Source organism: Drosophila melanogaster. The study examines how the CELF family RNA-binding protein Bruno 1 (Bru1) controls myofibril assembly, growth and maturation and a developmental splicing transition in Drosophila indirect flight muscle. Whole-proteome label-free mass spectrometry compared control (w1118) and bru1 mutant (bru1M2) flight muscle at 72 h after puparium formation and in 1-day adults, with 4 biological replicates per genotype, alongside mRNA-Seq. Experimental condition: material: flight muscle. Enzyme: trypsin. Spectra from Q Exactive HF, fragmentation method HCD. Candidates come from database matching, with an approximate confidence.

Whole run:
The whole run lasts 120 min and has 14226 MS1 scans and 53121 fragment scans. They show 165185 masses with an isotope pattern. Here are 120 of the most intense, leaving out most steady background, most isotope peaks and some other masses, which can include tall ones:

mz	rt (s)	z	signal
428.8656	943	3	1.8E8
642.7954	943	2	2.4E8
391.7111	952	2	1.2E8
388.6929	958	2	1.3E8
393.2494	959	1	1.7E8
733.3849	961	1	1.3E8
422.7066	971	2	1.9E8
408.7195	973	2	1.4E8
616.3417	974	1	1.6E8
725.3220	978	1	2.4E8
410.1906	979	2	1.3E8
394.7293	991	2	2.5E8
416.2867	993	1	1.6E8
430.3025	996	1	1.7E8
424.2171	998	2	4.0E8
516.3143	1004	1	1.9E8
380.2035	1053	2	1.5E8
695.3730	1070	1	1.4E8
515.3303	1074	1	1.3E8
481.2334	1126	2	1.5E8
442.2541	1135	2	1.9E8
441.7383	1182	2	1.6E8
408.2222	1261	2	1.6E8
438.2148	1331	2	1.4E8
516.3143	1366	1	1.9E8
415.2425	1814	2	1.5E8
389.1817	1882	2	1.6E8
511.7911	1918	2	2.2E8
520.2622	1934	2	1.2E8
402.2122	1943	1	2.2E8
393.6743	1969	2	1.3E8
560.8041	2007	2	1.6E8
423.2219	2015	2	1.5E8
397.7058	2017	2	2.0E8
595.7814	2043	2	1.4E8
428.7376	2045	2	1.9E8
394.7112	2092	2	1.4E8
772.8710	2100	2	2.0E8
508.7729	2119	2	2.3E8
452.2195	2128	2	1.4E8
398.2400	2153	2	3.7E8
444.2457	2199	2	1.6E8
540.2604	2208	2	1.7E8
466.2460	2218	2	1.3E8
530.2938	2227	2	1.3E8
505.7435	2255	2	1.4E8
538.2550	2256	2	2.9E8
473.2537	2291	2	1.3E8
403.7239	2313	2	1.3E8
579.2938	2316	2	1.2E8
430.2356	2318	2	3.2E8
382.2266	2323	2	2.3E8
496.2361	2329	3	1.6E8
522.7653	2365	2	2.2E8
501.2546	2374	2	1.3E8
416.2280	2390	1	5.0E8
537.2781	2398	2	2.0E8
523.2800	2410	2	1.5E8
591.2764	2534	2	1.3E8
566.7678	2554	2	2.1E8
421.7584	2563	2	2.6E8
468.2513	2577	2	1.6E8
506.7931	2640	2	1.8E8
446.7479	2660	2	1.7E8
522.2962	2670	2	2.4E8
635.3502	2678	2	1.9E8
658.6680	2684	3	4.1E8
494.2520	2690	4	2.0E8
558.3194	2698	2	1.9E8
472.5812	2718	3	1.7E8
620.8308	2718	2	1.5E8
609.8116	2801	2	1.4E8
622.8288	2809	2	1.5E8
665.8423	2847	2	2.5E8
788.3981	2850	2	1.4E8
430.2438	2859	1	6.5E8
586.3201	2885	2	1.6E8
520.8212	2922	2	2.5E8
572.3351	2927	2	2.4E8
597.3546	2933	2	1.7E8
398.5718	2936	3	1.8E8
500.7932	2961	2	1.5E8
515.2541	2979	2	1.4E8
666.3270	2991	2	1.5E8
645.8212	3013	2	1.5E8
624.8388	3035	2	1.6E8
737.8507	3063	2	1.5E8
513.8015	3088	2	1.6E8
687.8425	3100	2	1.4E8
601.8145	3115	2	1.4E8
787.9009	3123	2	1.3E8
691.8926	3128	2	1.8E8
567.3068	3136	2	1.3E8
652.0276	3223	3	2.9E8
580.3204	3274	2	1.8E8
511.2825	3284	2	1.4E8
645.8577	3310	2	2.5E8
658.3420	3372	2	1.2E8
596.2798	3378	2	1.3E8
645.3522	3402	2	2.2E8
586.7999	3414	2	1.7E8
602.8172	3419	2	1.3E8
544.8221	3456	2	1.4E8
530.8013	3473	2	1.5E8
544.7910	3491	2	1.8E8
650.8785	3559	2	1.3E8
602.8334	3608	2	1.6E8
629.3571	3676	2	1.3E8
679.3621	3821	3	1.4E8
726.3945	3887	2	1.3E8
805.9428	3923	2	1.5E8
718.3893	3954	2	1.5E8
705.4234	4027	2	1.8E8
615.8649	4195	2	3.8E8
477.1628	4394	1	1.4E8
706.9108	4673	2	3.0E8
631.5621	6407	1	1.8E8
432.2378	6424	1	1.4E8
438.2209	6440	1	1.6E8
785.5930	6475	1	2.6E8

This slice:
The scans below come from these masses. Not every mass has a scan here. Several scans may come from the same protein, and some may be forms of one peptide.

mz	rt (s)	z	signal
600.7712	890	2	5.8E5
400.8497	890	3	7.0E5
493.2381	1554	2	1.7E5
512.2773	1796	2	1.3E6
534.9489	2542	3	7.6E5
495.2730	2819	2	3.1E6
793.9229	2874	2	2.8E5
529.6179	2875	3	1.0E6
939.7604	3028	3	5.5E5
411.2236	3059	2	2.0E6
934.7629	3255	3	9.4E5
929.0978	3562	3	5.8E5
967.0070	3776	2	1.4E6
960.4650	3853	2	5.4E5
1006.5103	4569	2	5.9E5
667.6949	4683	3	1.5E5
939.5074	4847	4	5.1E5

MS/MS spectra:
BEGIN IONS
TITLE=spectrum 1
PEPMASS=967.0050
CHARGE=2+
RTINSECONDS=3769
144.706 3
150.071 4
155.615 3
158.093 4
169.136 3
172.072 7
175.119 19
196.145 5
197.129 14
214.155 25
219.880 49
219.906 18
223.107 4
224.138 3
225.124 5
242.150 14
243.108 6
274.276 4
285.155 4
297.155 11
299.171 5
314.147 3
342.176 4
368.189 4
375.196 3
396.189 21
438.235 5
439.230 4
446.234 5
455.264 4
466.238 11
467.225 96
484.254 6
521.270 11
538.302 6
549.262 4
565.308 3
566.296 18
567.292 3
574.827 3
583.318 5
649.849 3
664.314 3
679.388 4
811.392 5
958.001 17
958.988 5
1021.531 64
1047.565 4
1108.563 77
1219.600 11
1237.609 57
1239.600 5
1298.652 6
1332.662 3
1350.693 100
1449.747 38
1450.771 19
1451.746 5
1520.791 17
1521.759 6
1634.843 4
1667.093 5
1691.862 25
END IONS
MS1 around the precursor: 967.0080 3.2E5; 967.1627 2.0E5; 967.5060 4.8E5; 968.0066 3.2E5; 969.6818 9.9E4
Top hit: QIGNAVLESPLTTYAAER
How sure: 99%
From: Lipid storage droplets surface-binding protein 1 (Lsd-1, Q9VCI3)
Fragment matches: y1 at 175.119 | y3 at 375.196 | y4 at 446.234 | y7 at 811.392 | y9 at 1021.531 | y10 at 1108.563 | y11 at 1237.609 | y12 at 1350.693 | y13 at 1449.747 | y14 at 1520.791 | y15 at 1634.843 | y16 at 1691.862 | b2 at 242.150 | b3 at 299.171 | b5 at 484.254 | b6 at 583.318 | y1-NH3 at 158.093 | y11-H2O at 1219.600 | y12-H2O at 1332.662 | b2-H2O at 224.138 | b2-NH3 at 225.124 | b4-NH3 at 396.189 | b5-H2O at 466.238 | b5-NH3 at 467.225 | b6-H2O at 565.308 | b6-NH3 at 566.296 | b7-NH3 at 679.388 | a2 at 214.155 | parent-H2O++ at 958.001 | int GN at 172.072 | int GNA at 243.108 | int IGN at 285.155 | int GNAV at 342.176

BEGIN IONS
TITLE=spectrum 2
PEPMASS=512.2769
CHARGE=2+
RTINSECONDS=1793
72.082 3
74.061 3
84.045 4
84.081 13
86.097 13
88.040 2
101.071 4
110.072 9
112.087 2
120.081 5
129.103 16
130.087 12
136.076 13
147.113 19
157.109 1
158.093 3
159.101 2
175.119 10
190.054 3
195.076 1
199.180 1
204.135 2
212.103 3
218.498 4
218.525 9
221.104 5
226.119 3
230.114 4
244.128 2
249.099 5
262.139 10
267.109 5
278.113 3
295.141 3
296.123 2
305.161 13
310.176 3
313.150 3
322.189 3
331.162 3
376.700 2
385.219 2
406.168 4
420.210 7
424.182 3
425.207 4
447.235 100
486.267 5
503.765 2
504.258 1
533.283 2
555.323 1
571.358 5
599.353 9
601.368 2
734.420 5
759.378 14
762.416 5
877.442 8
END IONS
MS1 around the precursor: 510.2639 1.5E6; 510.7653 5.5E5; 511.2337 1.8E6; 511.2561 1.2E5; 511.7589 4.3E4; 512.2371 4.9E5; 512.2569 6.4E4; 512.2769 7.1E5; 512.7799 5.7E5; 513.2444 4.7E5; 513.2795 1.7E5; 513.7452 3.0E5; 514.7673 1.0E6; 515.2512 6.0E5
Top hit: RVETIYDK
How sure: 99%
From: Lipid storage droplets surface-binding protein 1 (Lsd-1, Q9VCI3)
Fragment matches: y1 at 147.113 | y2 at 262.139 | y3 at 425.207 | b3 at 385.219 | b4 at 486.267 | b5 at 599.353 | b6 at 762.416 | b7 at 877.442 | y1-H2O at 129.103 | y1-NH3 at 130.087 | y2-H2O at 244.128 | a5 at 571.358 | a6 at 734.420 | parent-NH3++ at 503.765 | immonium V at 72.082 | immonium T at 74.061 | immonium E-H2O at 84.045 | immonium K-NH3 at 84.081 | immonium L/I at 86.097 | immonium D at 88.040 | immonium R-NH3 at 112.087 | immonium Y at 136.076

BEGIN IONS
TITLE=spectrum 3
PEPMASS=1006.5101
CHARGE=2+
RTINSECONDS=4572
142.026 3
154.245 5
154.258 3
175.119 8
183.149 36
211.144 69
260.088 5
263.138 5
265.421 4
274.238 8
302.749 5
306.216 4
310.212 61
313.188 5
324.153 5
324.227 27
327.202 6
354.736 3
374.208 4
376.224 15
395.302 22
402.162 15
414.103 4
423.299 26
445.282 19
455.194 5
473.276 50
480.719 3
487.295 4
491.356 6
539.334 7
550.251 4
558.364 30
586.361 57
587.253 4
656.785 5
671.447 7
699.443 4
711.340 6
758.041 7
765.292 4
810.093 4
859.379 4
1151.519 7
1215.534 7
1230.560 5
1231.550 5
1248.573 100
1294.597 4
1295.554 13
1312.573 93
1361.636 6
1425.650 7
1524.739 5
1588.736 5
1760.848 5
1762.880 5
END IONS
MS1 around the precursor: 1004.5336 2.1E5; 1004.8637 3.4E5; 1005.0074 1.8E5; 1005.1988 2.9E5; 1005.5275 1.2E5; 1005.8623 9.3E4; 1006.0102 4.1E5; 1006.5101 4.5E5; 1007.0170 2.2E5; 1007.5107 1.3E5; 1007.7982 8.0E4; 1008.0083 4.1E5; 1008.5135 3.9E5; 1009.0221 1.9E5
Top hit: IPLVYLPPEMM[+15.9949]YWNTK selected as M+1
How sure: 50%
Also possible: IPLVYLPPEM[+15.9949]MYWNTK selected as M+1 (40%)
The fragments leave the site open.
From: Lipid storage droplets surface-binding protein 1 (Lsd-1, Q9VCI3)
Fragment matches, assuming the first: y5 at 711.340 | y9 at 1215.534 | y10 at 1312.573 | y10++ at 656.785 | y11 at 1425.650 | y12 at 1588.736 | b2 at 211.144 | b3 at 324.227 | b4 at 423.299 | b5 at 586.361 | b6 at 699.443 | y9-CH4SO at 1151.519 | y10-CH4SO at 1248.573 | y10-NH3 at 1295.554 | b3-H2O at 306.216 | a2 at 183.149 | a4 at 395.302 | a5 at 558.364 | a6 at 671.447 | int VY at 263.138 | int PLV at 310.212 | int PPE at 324.153 | int YLP at 374.208 | int LVY at 376.224 | int PPEM at 455.194 | int PLVY at 473.276 | int PPEMM[+15.9949]Y at 765.292

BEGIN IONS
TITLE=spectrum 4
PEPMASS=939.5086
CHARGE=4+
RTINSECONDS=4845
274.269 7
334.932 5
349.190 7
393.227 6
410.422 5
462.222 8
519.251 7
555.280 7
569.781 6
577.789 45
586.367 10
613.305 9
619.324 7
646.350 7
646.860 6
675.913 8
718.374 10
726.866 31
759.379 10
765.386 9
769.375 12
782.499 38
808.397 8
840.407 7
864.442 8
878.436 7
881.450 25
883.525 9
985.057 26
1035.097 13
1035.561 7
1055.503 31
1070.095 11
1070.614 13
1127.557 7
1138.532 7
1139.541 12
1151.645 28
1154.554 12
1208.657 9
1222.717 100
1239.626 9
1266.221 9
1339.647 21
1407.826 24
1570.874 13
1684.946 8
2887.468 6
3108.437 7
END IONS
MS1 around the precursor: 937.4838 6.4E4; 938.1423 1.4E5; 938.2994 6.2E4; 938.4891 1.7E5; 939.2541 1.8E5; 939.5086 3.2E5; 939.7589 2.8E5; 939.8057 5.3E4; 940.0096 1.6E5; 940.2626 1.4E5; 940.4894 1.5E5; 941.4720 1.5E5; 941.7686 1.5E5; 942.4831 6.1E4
Top hit: unknown

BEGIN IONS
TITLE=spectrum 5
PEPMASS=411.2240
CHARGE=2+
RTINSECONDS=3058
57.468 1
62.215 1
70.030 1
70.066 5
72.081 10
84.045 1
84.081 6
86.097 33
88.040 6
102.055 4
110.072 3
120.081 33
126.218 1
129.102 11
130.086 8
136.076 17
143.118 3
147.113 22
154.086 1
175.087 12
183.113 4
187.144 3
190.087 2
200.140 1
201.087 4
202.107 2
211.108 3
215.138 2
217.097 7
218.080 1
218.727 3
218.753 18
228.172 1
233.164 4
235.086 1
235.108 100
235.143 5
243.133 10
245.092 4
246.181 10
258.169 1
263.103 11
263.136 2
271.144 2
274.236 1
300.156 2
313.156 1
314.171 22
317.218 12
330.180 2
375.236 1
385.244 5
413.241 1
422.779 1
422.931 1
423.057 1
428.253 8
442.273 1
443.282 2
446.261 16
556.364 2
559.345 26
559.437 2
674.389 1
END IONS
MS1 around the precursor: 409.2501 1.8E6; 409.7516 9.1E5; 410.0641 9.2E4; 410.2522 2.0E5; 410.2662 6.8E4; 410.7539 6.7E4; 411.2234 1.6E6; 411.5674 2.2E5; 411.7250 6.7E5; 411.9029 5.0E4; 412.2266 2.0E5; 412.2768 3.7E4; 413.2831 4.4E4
Top hit: DFLEAVK
How sure: 99%
From: 26S proteasome regulatory subunit 7 (Rpt1, Q7KMQ0)
Fragment matches: y1 at 147.113 | y2 at 246.181 | y3 at 317.218 | y4 at 446.261 | y5 at 559.345 | b2 at 263.103 | y1-H2O at 129.102 | y1-NH3 at 130.086 | y2-H2O at 228.172 | y4-H2O at 428.253 | b2-H2O at 245.092 | a1 at 88.040 | a2 at 235.108 | int EA at 201.087 | int LE-CO at 215.138 | int LE at 243.133 | int EAV at 300.156 | int LEA at 314.171 | int LEAV at 413.241 | immonium V at 72.081 | immonium E-H2O at 84.045 | immonium K-NH3 at 84.081 | immonium L/I at 86.097 | immonium E at 102.055 | immonium F at 120.081

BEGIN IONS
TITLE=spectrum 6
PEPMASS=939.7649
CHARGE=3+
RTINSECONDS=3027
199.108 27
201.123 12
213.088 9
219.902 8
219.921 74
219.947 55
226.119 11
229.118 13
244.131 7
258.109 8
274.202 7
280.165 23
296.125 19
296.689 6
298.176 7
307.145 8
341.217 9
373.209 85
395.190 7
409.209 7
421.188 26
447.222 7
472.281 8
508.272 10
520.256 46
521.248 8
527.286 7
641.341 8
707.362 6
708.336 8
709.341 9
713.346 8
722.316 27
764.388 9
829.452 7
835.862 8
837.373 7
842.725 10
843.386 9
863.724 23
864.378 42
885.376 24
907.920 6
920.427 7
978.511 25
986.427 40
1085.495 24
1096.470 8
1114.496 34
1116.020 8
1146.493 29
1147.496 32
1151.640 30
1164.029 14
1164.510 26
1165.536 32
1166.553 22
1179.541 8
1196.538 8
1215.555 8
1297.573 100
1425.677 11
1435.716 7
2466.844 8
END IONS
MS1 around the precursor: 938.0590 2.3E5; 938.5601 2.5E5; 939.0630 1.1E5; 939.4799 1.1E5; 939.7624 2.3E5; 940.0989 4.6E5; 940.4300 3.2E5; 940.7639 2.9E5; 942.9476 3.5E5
Top hit: IDPTVTM[+15.9949]M[+15.9949]QVEDKPDVTYSDVGGC[+57.0215]K
How sure: 90%
From: 26S proteasome regulatory subunit 7 (Rpt1, Q7KMQ0)
Fragment matches: y2 at 307.145 | y4 at 421.188 | y5 at 520.256 | y7 at 722.316 | y8 at 885.376 | y9 at 986.427 | y10 at 1085.495 | y12 at 1297.573 | y13 at 1425.677 | y13++ at 713.346 | y20++ at 1146.493 | y23+++ at 863.724 | b2 at 229.118 | y20-CH4SO++ at 1114.496 | b4-H2O at 409.209 | b5-H2O at 508.272 | b16-NH3++ at 907.920 | a2 at 201.123 | a3 at 298.176

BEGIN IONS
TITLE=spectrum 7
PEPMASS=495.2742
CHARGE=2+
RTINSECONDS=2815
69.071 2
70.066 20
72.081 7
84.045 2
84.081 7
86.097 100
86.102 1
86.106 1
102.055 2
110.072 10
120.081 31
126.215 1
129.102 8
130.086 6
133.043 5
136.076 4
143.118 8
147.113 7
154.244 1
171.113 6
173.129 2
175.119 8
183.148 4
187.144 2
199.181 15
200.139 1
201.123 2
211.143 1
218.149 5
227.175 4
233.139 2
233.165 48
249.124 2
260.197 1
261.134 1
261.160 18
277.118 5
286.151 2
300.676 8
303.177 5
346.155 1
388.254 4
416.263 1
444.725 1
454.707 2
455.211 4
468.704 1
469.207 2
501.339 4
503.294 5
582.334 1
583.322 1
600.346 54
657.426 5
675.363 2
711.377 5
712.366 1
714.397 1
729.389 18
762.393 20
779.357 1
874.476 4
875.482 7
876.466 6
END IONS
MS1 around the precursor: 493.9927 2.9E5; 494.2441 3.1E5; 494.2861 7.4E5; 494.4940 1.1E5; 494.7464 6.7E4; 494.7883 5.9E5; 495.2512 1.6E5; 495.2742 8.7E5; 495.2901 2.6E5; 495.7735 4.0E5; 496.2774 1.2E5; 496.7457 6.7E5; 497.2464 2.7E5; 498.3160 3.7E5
Top hit: LFEPSIQR
How sure: 99%
From: Lipid storage droplets surface-binding protein 1 (Lsd-1, Q9VCI3)
Fragment matches: y1 at 175.119 | y2 at 303.177 | y3 at 416.263 | y4 at 503.294 | y5 at 600.346 | y5++ at 300.676 | y6 at 729.389 | y7 at 876.466 | b2 at 261.160 | y2-NH3 at 286.151 | y5-H2O at 582.334 | y5-NH3 at 583.322 | y6-H2O at 711.377 | y6-NH3 at 712.366 | a2 at 233.165 | int SI-CO at 173.129 | int SI at 201.123 | int FE-CO at 249.124 | int FE at 277.118 | immonium P at 70.066 | immonium E-H2O at 84.045 | immonium L/I at 86.097 | immonium E at 102.055 | immonium F at 120.081

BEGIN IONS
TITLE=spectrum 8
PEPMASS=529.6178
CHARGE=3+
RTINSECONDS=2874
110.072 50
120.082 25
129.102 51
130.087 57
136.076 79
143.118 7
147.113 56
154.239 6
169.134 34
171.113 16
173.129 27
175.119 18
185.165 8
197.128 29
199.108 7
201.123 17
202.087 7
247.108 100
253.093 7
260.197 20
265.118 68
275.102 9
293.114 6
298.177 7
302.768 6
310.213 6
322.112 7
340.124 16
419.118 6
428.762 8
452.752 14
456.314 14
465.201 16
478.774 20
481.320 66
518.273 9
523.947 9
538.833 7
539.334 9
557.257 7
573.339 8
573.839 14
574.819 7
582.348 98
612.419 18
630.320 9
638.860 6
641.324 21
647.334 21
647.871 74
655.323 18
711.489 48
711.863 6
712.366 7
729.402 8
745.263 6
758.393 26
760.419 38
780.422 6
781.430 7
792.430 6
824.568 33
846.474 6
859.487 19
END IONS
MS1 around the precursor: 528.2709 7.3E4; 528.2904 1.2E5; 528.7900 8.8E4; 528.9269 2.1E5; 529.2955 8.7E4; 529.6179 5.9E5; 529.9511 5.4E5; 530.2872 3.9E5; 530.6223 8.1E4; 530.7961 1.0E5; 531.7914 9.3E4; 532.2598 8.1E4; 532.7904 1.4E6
Top hit: EYMSDHLVRPVLK
How sure: 99%
From: Lipid storage droplets surface-binding protein 1 (Lsd-1, Q9VCI3)
Fragment matches: y1 at 147.113 | y2 at 260.197 | y4 at 456.314 | y5 at 612.419 | y6 at 711.489 | y7 at 824.568 | y8++ at 481.320 | y9++ at 538.833 | y10++ at 582.348 | y11++ at 647.871 | y12++ at 729.402 | b2 at 293.114 | y1-H2O at 129.102 | y1-NH3 at 130.087 | y10-H2O++ at 573.339 | y10-NH3++ at 573.839 | y11-H2O++ at 638.860 | b2-H2O at 275.102 | b6-H2O at 745.263 | b9-H2O++ at 557.257 | b11-H2O++ at 655.323 | b12-H2O++ at 711.863 | a2 at 265.118 | parent-NH3+++ at 523.947 | int PV-CO at 169.134 | int PV at 197.128 | int DH at 253.093 | int PVL at 310.213 | int SDH at 340.124 | immonium H at 110.072 | immonium Y at 136.076 | y9++ iso1 at 539.334 | b12-H2O++ iso1 at 712.366

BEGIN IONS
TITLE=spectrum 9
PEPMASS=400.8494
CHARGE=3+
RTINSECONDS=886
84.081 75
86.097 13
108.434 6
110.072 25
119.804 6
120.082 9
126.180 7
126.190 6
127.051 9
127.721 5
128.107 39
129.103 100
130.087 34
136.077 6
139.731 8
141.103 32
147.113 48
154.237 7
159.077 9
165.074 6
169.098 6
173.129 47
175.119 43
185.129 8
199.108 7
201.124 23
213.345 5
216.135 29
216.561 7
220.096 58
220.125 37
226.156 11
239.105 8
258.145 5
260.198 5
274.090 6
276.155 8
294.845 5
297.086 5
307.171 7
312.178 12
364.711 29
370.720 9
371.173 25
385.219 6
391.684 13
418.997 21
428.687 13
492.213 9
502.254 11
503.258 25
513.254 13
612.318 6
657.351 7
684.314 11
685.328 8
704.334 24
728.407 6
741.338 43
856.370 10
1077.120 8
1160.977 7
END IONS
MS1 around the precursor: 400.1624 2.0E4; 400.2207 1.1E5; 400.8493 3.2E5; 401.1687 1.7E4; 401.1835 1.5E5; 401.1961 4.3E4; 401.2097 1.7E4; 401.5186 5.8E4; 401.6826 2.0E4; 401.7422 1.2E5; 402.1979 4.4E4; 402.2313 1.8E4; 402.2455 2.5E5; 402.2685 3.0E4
Top hit: VTGSDGGNSNHR
How sure: 99%
From: Lipid storage droplets surface-binding protein 1 (Lsd-1, Q9VCI3)
Fragment matches: y1 at 175.119 | y2 at 312.178 | y4 at 513.254 | y6 at 684.314 | y7 at 741.338 | y7++ at 371.173 | y8 at 856.370 | y8++ at 428.687 | b2 at 201.124 | b3 at 258.145 | a2 at 173.129 | immonium H at 110.072

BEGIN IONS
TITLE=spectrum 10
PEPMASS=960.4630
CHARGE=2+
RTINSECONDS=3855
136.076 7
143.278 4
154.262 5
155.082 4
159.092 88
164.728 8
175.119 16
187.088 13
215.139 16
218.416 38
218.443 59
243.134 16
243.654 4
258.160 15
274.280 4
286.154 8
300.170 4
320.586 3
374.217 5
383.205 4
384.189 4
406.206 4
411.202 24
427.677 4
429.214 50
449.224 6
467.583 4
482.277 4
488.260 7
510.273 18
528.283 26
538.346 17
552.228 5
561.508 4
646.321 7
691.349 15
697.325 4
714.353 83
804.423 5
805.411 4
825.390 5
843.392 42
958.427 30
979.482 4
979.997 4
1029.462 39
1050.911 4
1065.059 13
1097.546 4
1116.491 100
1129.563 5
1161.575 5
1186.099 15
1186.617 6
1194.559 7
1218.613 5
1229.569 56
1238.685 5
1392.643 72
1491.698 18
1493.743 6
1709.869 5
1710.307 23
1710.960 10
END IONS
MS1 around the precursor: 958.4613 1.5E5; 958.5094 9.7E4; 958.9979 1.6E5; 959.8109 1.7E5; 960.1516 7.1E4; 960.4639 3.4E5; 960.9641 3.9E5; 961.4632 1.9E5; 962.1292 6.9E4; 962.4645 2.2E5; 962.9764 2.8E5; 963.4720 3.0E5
Top hit: ELWVYLSADEPENQAR
How sure: 99%
From: Lipid storage droplets surface-binding protein 1 (Lsd-1, Q9VCI3)
Fragment matches: y1 at 175.119 | y3 at 374.217 | y4 at 488.260 | y6 at 714.353 | y7 at 843.392 | y8 at 958.427 | y9 at 1029.462 | y10 at 1116.491 | y11 at 1229.569 | y12 at 1392.643 | y13 at 1491.698 | b2 at 243.134 | b3 at 429.214 | b4 at 528.283 | b5 at 691.349 | b6 at 804.423 | y6-NH3 at 697.325 | y7-H2O at 825.390 | b3-H2O at 411.202 | b4-H2O at 510.273 | a2 at 215.139 | int WV-CO at 258.160 | int WV at 286.154 | int LW at 300.170 | immonium Y at 136.076 | immonium W at 159.092

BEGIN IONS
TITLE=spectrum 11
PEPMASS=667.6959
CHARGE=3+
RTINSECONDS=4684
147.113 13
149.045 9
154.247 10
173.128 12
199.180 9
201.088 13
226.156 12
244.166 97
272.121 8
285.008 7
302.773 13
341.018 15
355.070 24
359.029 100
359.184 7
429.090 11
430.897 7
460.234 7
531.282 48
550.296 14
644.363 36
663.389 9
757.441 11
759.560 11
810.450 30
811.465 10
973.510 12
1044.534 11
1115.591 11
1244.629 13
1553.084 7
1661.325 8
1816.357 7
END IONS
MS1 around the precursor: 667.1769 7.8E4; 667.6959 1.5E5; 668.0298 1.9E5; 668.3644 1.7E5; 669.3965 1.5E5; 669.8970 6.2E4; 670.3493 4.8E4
Top hit: EAIHVLFYAAELIATDPK
How sure: 99%
From: Lipid storage droplets surface-binding protein 1 (Lsd-1, Q9VCI3)
Fragment matches: y1 at 147.113 | y2 at 244.166 | y4 at 460.234 | y5 at 531.282 | y6 at 644.363 | y7 at 757.441 | b2 at 201.088 | b5 at 550.296 | b6 at 663.389 | b7 at 810.450 | b8 at 973.510 | b9 at 1044.534 | b10 at 1115.591 | b11 at 1244.629 | y2-H2O at 226.156

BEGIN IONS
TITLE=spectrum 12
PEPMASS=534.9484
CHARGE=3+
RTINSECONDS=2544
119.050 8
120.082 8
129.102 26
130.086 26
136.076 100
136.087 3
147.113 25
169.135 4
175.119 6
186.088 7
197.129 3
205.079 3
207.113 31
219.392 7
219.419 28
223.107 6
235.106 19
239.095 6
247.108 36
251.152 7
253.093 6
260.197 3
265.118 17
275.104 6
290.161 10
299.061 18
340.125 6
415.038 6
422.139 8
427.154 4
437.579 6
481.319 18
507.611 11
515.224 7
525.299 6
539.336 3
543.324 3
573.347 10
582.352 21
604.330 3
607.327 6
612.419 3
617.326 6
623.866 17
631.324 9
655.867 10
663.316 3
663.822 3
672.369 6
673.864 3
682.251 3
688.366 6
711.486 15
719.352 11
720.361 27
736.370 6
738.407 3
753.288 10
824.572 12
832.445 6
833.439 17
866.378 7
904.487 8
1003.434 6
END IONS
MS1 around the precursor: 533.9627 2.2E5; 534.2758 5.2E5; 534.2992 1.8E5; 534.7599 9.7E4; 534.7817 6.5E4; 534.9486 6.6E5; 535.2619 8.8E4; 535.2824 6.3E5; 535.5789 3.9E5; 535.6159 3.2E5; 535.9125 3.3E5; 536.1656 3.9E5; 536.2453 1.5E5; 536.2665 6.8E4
Relative to scan 8, the neutral mass is about 15.99 Da heavier. Shared peaks include that scan's y1, y2, y5, y6, y7, y8++ and y10++. Moved by the same mass, divided by the ion's charge: that scan's y11++ to 655.867.
Top hit: EYM[+15.9949]SDHLVRPVLK
How sure: 99%
From: Lipid storage droplets surface-binding protein 1 (Lsd-1, Q9VCI3)
Fragment matches: y1 at 147.113 | y2 at 260.197 | y5 at 612.419 | y6 at 711.486 | y7 at 824.572 | y8++ at 481.319 | y10++ at 582.352 | y11++ at 655.867 | y11+++ at 437.579 | y1-H2O at 129.102 | y1-NH3 at 130.086 | y10-H2O++ at 573.347 | y11-CH4SO++ at 623.866 | b2-H2O at 275.104 | b3-H2O at 422.139 | b11-H2O++ at 663.316 | a2 at 265.118 | int PV-CO at 169.135 | int PV at 197.129 | int HL at 251.152 | int DH at 253.093 | int SDH at 340.125 | immonium Y at 136.076 | b11-H2O++ iso1 at 663.822
Likely co-fragmented peptide: YSTHLHLAEDC[+57.0215]MK (3+, m/z 535.58): y5 at 682.251 | y6 at 753.288 | y7 at 866.378 | y8 at 1003.434

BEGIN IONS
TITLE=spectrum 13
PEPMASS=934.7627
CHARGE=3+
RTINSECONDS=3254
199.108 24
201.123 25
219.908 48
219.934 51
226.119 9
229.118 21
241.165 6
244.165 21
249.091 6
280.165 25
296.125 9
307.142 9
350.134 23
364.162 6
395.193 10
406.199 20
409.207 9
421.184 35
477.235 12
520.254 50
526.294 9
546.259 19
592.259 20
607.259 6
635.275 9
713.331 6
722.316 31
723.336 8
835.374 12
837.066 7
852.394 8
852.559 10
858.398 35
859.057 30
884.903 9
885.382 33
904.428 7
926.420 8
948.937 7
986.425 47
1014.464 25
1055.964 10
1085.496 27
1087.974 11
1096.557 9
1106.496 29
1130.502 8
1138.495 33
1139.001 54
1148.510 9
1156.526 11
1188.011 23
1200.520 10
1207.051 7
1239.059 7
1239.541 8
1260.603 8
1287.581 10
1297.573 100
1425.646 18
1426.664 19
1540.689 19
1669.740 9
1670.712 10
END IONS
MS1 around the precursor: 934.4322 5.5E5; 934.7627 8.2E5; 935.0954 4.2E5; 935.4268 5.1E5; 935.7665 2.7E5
Top hit: IDPTVTM[+15.9949]MQVEDKPDVTYSDVGGC[+57.0215]K selected as M+1
How sure: 90%
Also possible: IDPTVTMM[+15.9949]QVEDKPDVTYSDVGGC[+57.0215]K selected as M+1 (10%)
The fragments leave the site open.
From: 26S proteasome regulatory subunit 7 (Rpt1, Q7KMQ0)
Fragment matches, assuming the first: y2 at 307.142 | y3 at 364.162 | y4 at 421.184 | y5 at 520.254 | y6 at 635.275 | y7 at 722.316 | y8 at 885.382 | y9 at 986.425 | y10 at 1085.496 | y11 at 1200.520 | y12 at 1297.573 | y13 at 1425.646 | y13++ at 713.331 | y14 at 1540.689 | y15 at 1669.740 | y15++ at 835.374 | y16++ at 884.903 | y17++ at 948.937 | y18++ at 1014.464 | y19++ at 1087.974 | y20++ at 1138.495 | y21++ at 1188.011 | b2 at 229.118 | b5 at 526.294 | y11-NH3++ at 592.259 | y20-CH4SO++ at 1106.496 | b4-H2O at 409.207 | b23-H2O++ at 1239.059 | b23-NH3++ at 1239.541 | a2 at 201.123 | int PT at 199.108 | int TM[+15.9949] at 249.091 | int PTVTM[+15.9949] at 546.259 | y20++ iso1 at 1139.001

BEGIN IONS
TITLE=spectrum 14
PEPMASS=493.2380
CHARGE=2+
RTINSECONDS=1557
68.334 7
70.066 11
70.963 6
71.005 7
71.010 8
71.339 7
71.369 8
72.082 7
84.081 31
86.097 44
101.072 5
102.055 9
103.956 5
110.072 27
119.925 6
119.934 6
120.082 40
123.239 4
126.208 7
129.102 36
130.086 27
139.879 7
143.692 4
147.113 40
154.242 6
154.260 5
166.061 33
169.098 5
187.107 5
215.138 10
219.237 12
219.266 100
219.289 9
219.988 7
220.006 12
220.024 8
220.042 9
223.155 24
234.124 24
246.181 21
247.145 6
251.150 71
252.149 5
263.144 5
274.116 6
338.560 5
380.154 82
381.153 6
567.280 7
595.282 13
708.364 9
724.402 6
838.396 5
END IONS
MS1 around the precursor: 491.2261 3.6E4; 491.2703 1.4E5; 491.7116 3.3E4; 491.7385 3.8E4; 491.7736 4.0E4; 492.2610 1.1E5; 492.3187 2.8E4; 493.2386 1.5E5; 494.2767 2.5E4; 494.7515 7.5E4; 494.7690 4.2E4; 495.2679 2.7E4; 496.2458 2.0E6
Top hit: none found

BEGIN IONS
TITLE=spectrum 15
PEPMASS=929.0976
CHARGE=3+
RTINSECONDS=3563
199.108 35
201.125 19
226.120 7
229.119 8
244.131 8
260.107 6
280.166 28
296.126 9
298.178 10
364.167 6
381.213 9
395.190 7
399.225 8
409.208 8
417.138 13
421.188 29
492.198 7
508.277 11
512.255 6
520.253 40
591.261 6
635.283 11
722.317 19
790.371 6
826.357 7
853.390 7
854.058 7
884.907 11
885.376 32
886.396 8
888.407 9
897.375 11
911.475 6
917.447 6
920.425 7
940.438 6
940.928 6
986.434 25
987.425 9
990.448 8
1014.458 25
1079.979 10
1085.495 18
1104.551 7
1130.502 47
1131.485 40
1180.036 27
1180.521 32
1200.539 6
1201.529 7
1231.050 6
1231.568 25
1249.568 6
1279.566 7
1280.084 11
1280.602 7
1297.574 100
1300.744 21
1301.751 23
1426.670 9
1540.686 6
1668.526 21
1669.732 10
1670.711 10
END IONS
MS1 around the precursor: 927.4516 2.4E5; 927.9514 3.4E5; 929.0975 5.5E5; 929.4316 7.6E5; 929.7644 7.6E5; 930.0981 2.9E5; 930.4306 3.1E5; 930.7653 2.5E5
Against scan 6, the neutral mass is about 32.00 Da lighter. Shared peaks include that scan's b2, y4, y5, y7, y8, y9, y10 and y12. Moved by the same mass, divided by the ion's charge: scan 6's y20++ to 1130.502.
Top hit: IDPTVTMMQVEDKPDVTYSDVGGC[+57.0215]K
How sure: 99%
From: 26S proteasome regulatory subunit 7 (Rpt1, Q7KMQ0)
Fragment matches: y3 at 364.167 | y4 at 421.188 | y5 at 520.253 | y6 at 635.283 | y7 at 722.317 | y8 at 885.376 | y9 at 986.434 | y10 at 1085.495 | y11 at 1200.539 | y12 at 1297.574 | y14 at 1540.686 | y15 at 1669.732 | y16++ at 884.907 | y18++ at 1014.458 | y19++ at 1079.979 | y20++ at 1130.502 | y21++ at 1180.036 | b2 at 229.119 | y12-H2O at 1279.566 | y15-H2O++ at 826.357 | y17-NH3++ at 940.438 | b4-H2O at 409.208 | b5-H2O at 508.277 | b23-H2O++ at 1231.050 | b23-NH3++ at 1231.568 | a2 at 201.125 | a3 at 298.178 | int PT at 199.108 | int DK at 244.131 | int MQ at 260.107 | int PTVT at 399.225 | int TMMQ at 492.198

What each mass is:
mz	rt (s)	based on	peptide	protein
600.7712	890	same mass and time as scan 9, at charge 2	VTGSDGGNSNHR	Lsd-1
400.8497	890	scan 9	VTGSDGGNSNHR	Lsd-1
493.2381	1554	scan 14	no label	-
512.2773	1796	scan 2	RVETIYDK	Lsd-1
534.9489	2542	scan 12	EYM[+15.9949]SDHLVRPVLK	Lsd-1
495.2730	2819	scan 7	LFEPSIQR	Lsd-1
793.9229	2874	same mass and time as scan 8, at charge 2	EYMSDHLVRPVLK	Lsd-1
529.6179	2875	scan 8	EYMSDHLVRPVLK	Lsd-1
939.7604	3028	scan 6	IDPTVTM[+15.9949]M[+15.9949]QVEDKPDVTYSDVGGC[+57.0215]K	Rpt1
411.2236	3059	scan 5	DFLEAVK	Rpt1
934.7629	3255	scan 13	IDPTVTM[+15.9949]MQVEDKPDVTYSDVGGC[+57.0215]K selected as M+1 (site uncertain)	Rpt1
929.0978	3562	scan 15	IDPTVTMMQVEDKPDVTYSDVGGC[+57.0215]K	Rpt1
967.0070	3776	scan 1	QIGNAVLESPLTTYAAER	Lsd-1
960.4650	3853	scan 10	ELWVYLSADEPENQAR	Lsd-1
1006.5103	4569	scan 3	IPLVYLPPEMM[+15.9949]YWNTK selected as M+1 (site uncertain)	Lsd-1
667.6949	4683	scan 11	EAIHVLFYAAELIATDPK	Lsd-1
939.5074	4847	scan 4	no label	-

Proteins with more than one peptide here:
- Scans 1, 2, 3, 7, 8, 9, 10, 11 and 12: 8 peptides of Lipid storage droplets surface-binding protein 1 (Lsd-1, Q9VCI3). These scans cover residues 30-37, 69-76, 92-120, 127-144, 248-265, 273-288 and 398-409 of its 431 residues.
- Scans 5, 6, 13 and 15: 2 peptides of 26S proteasome regulatory subunit 7 (Rpt1, Q7KMQ0). These scans cover residues 157-181 and 408-414 of its 433 residues.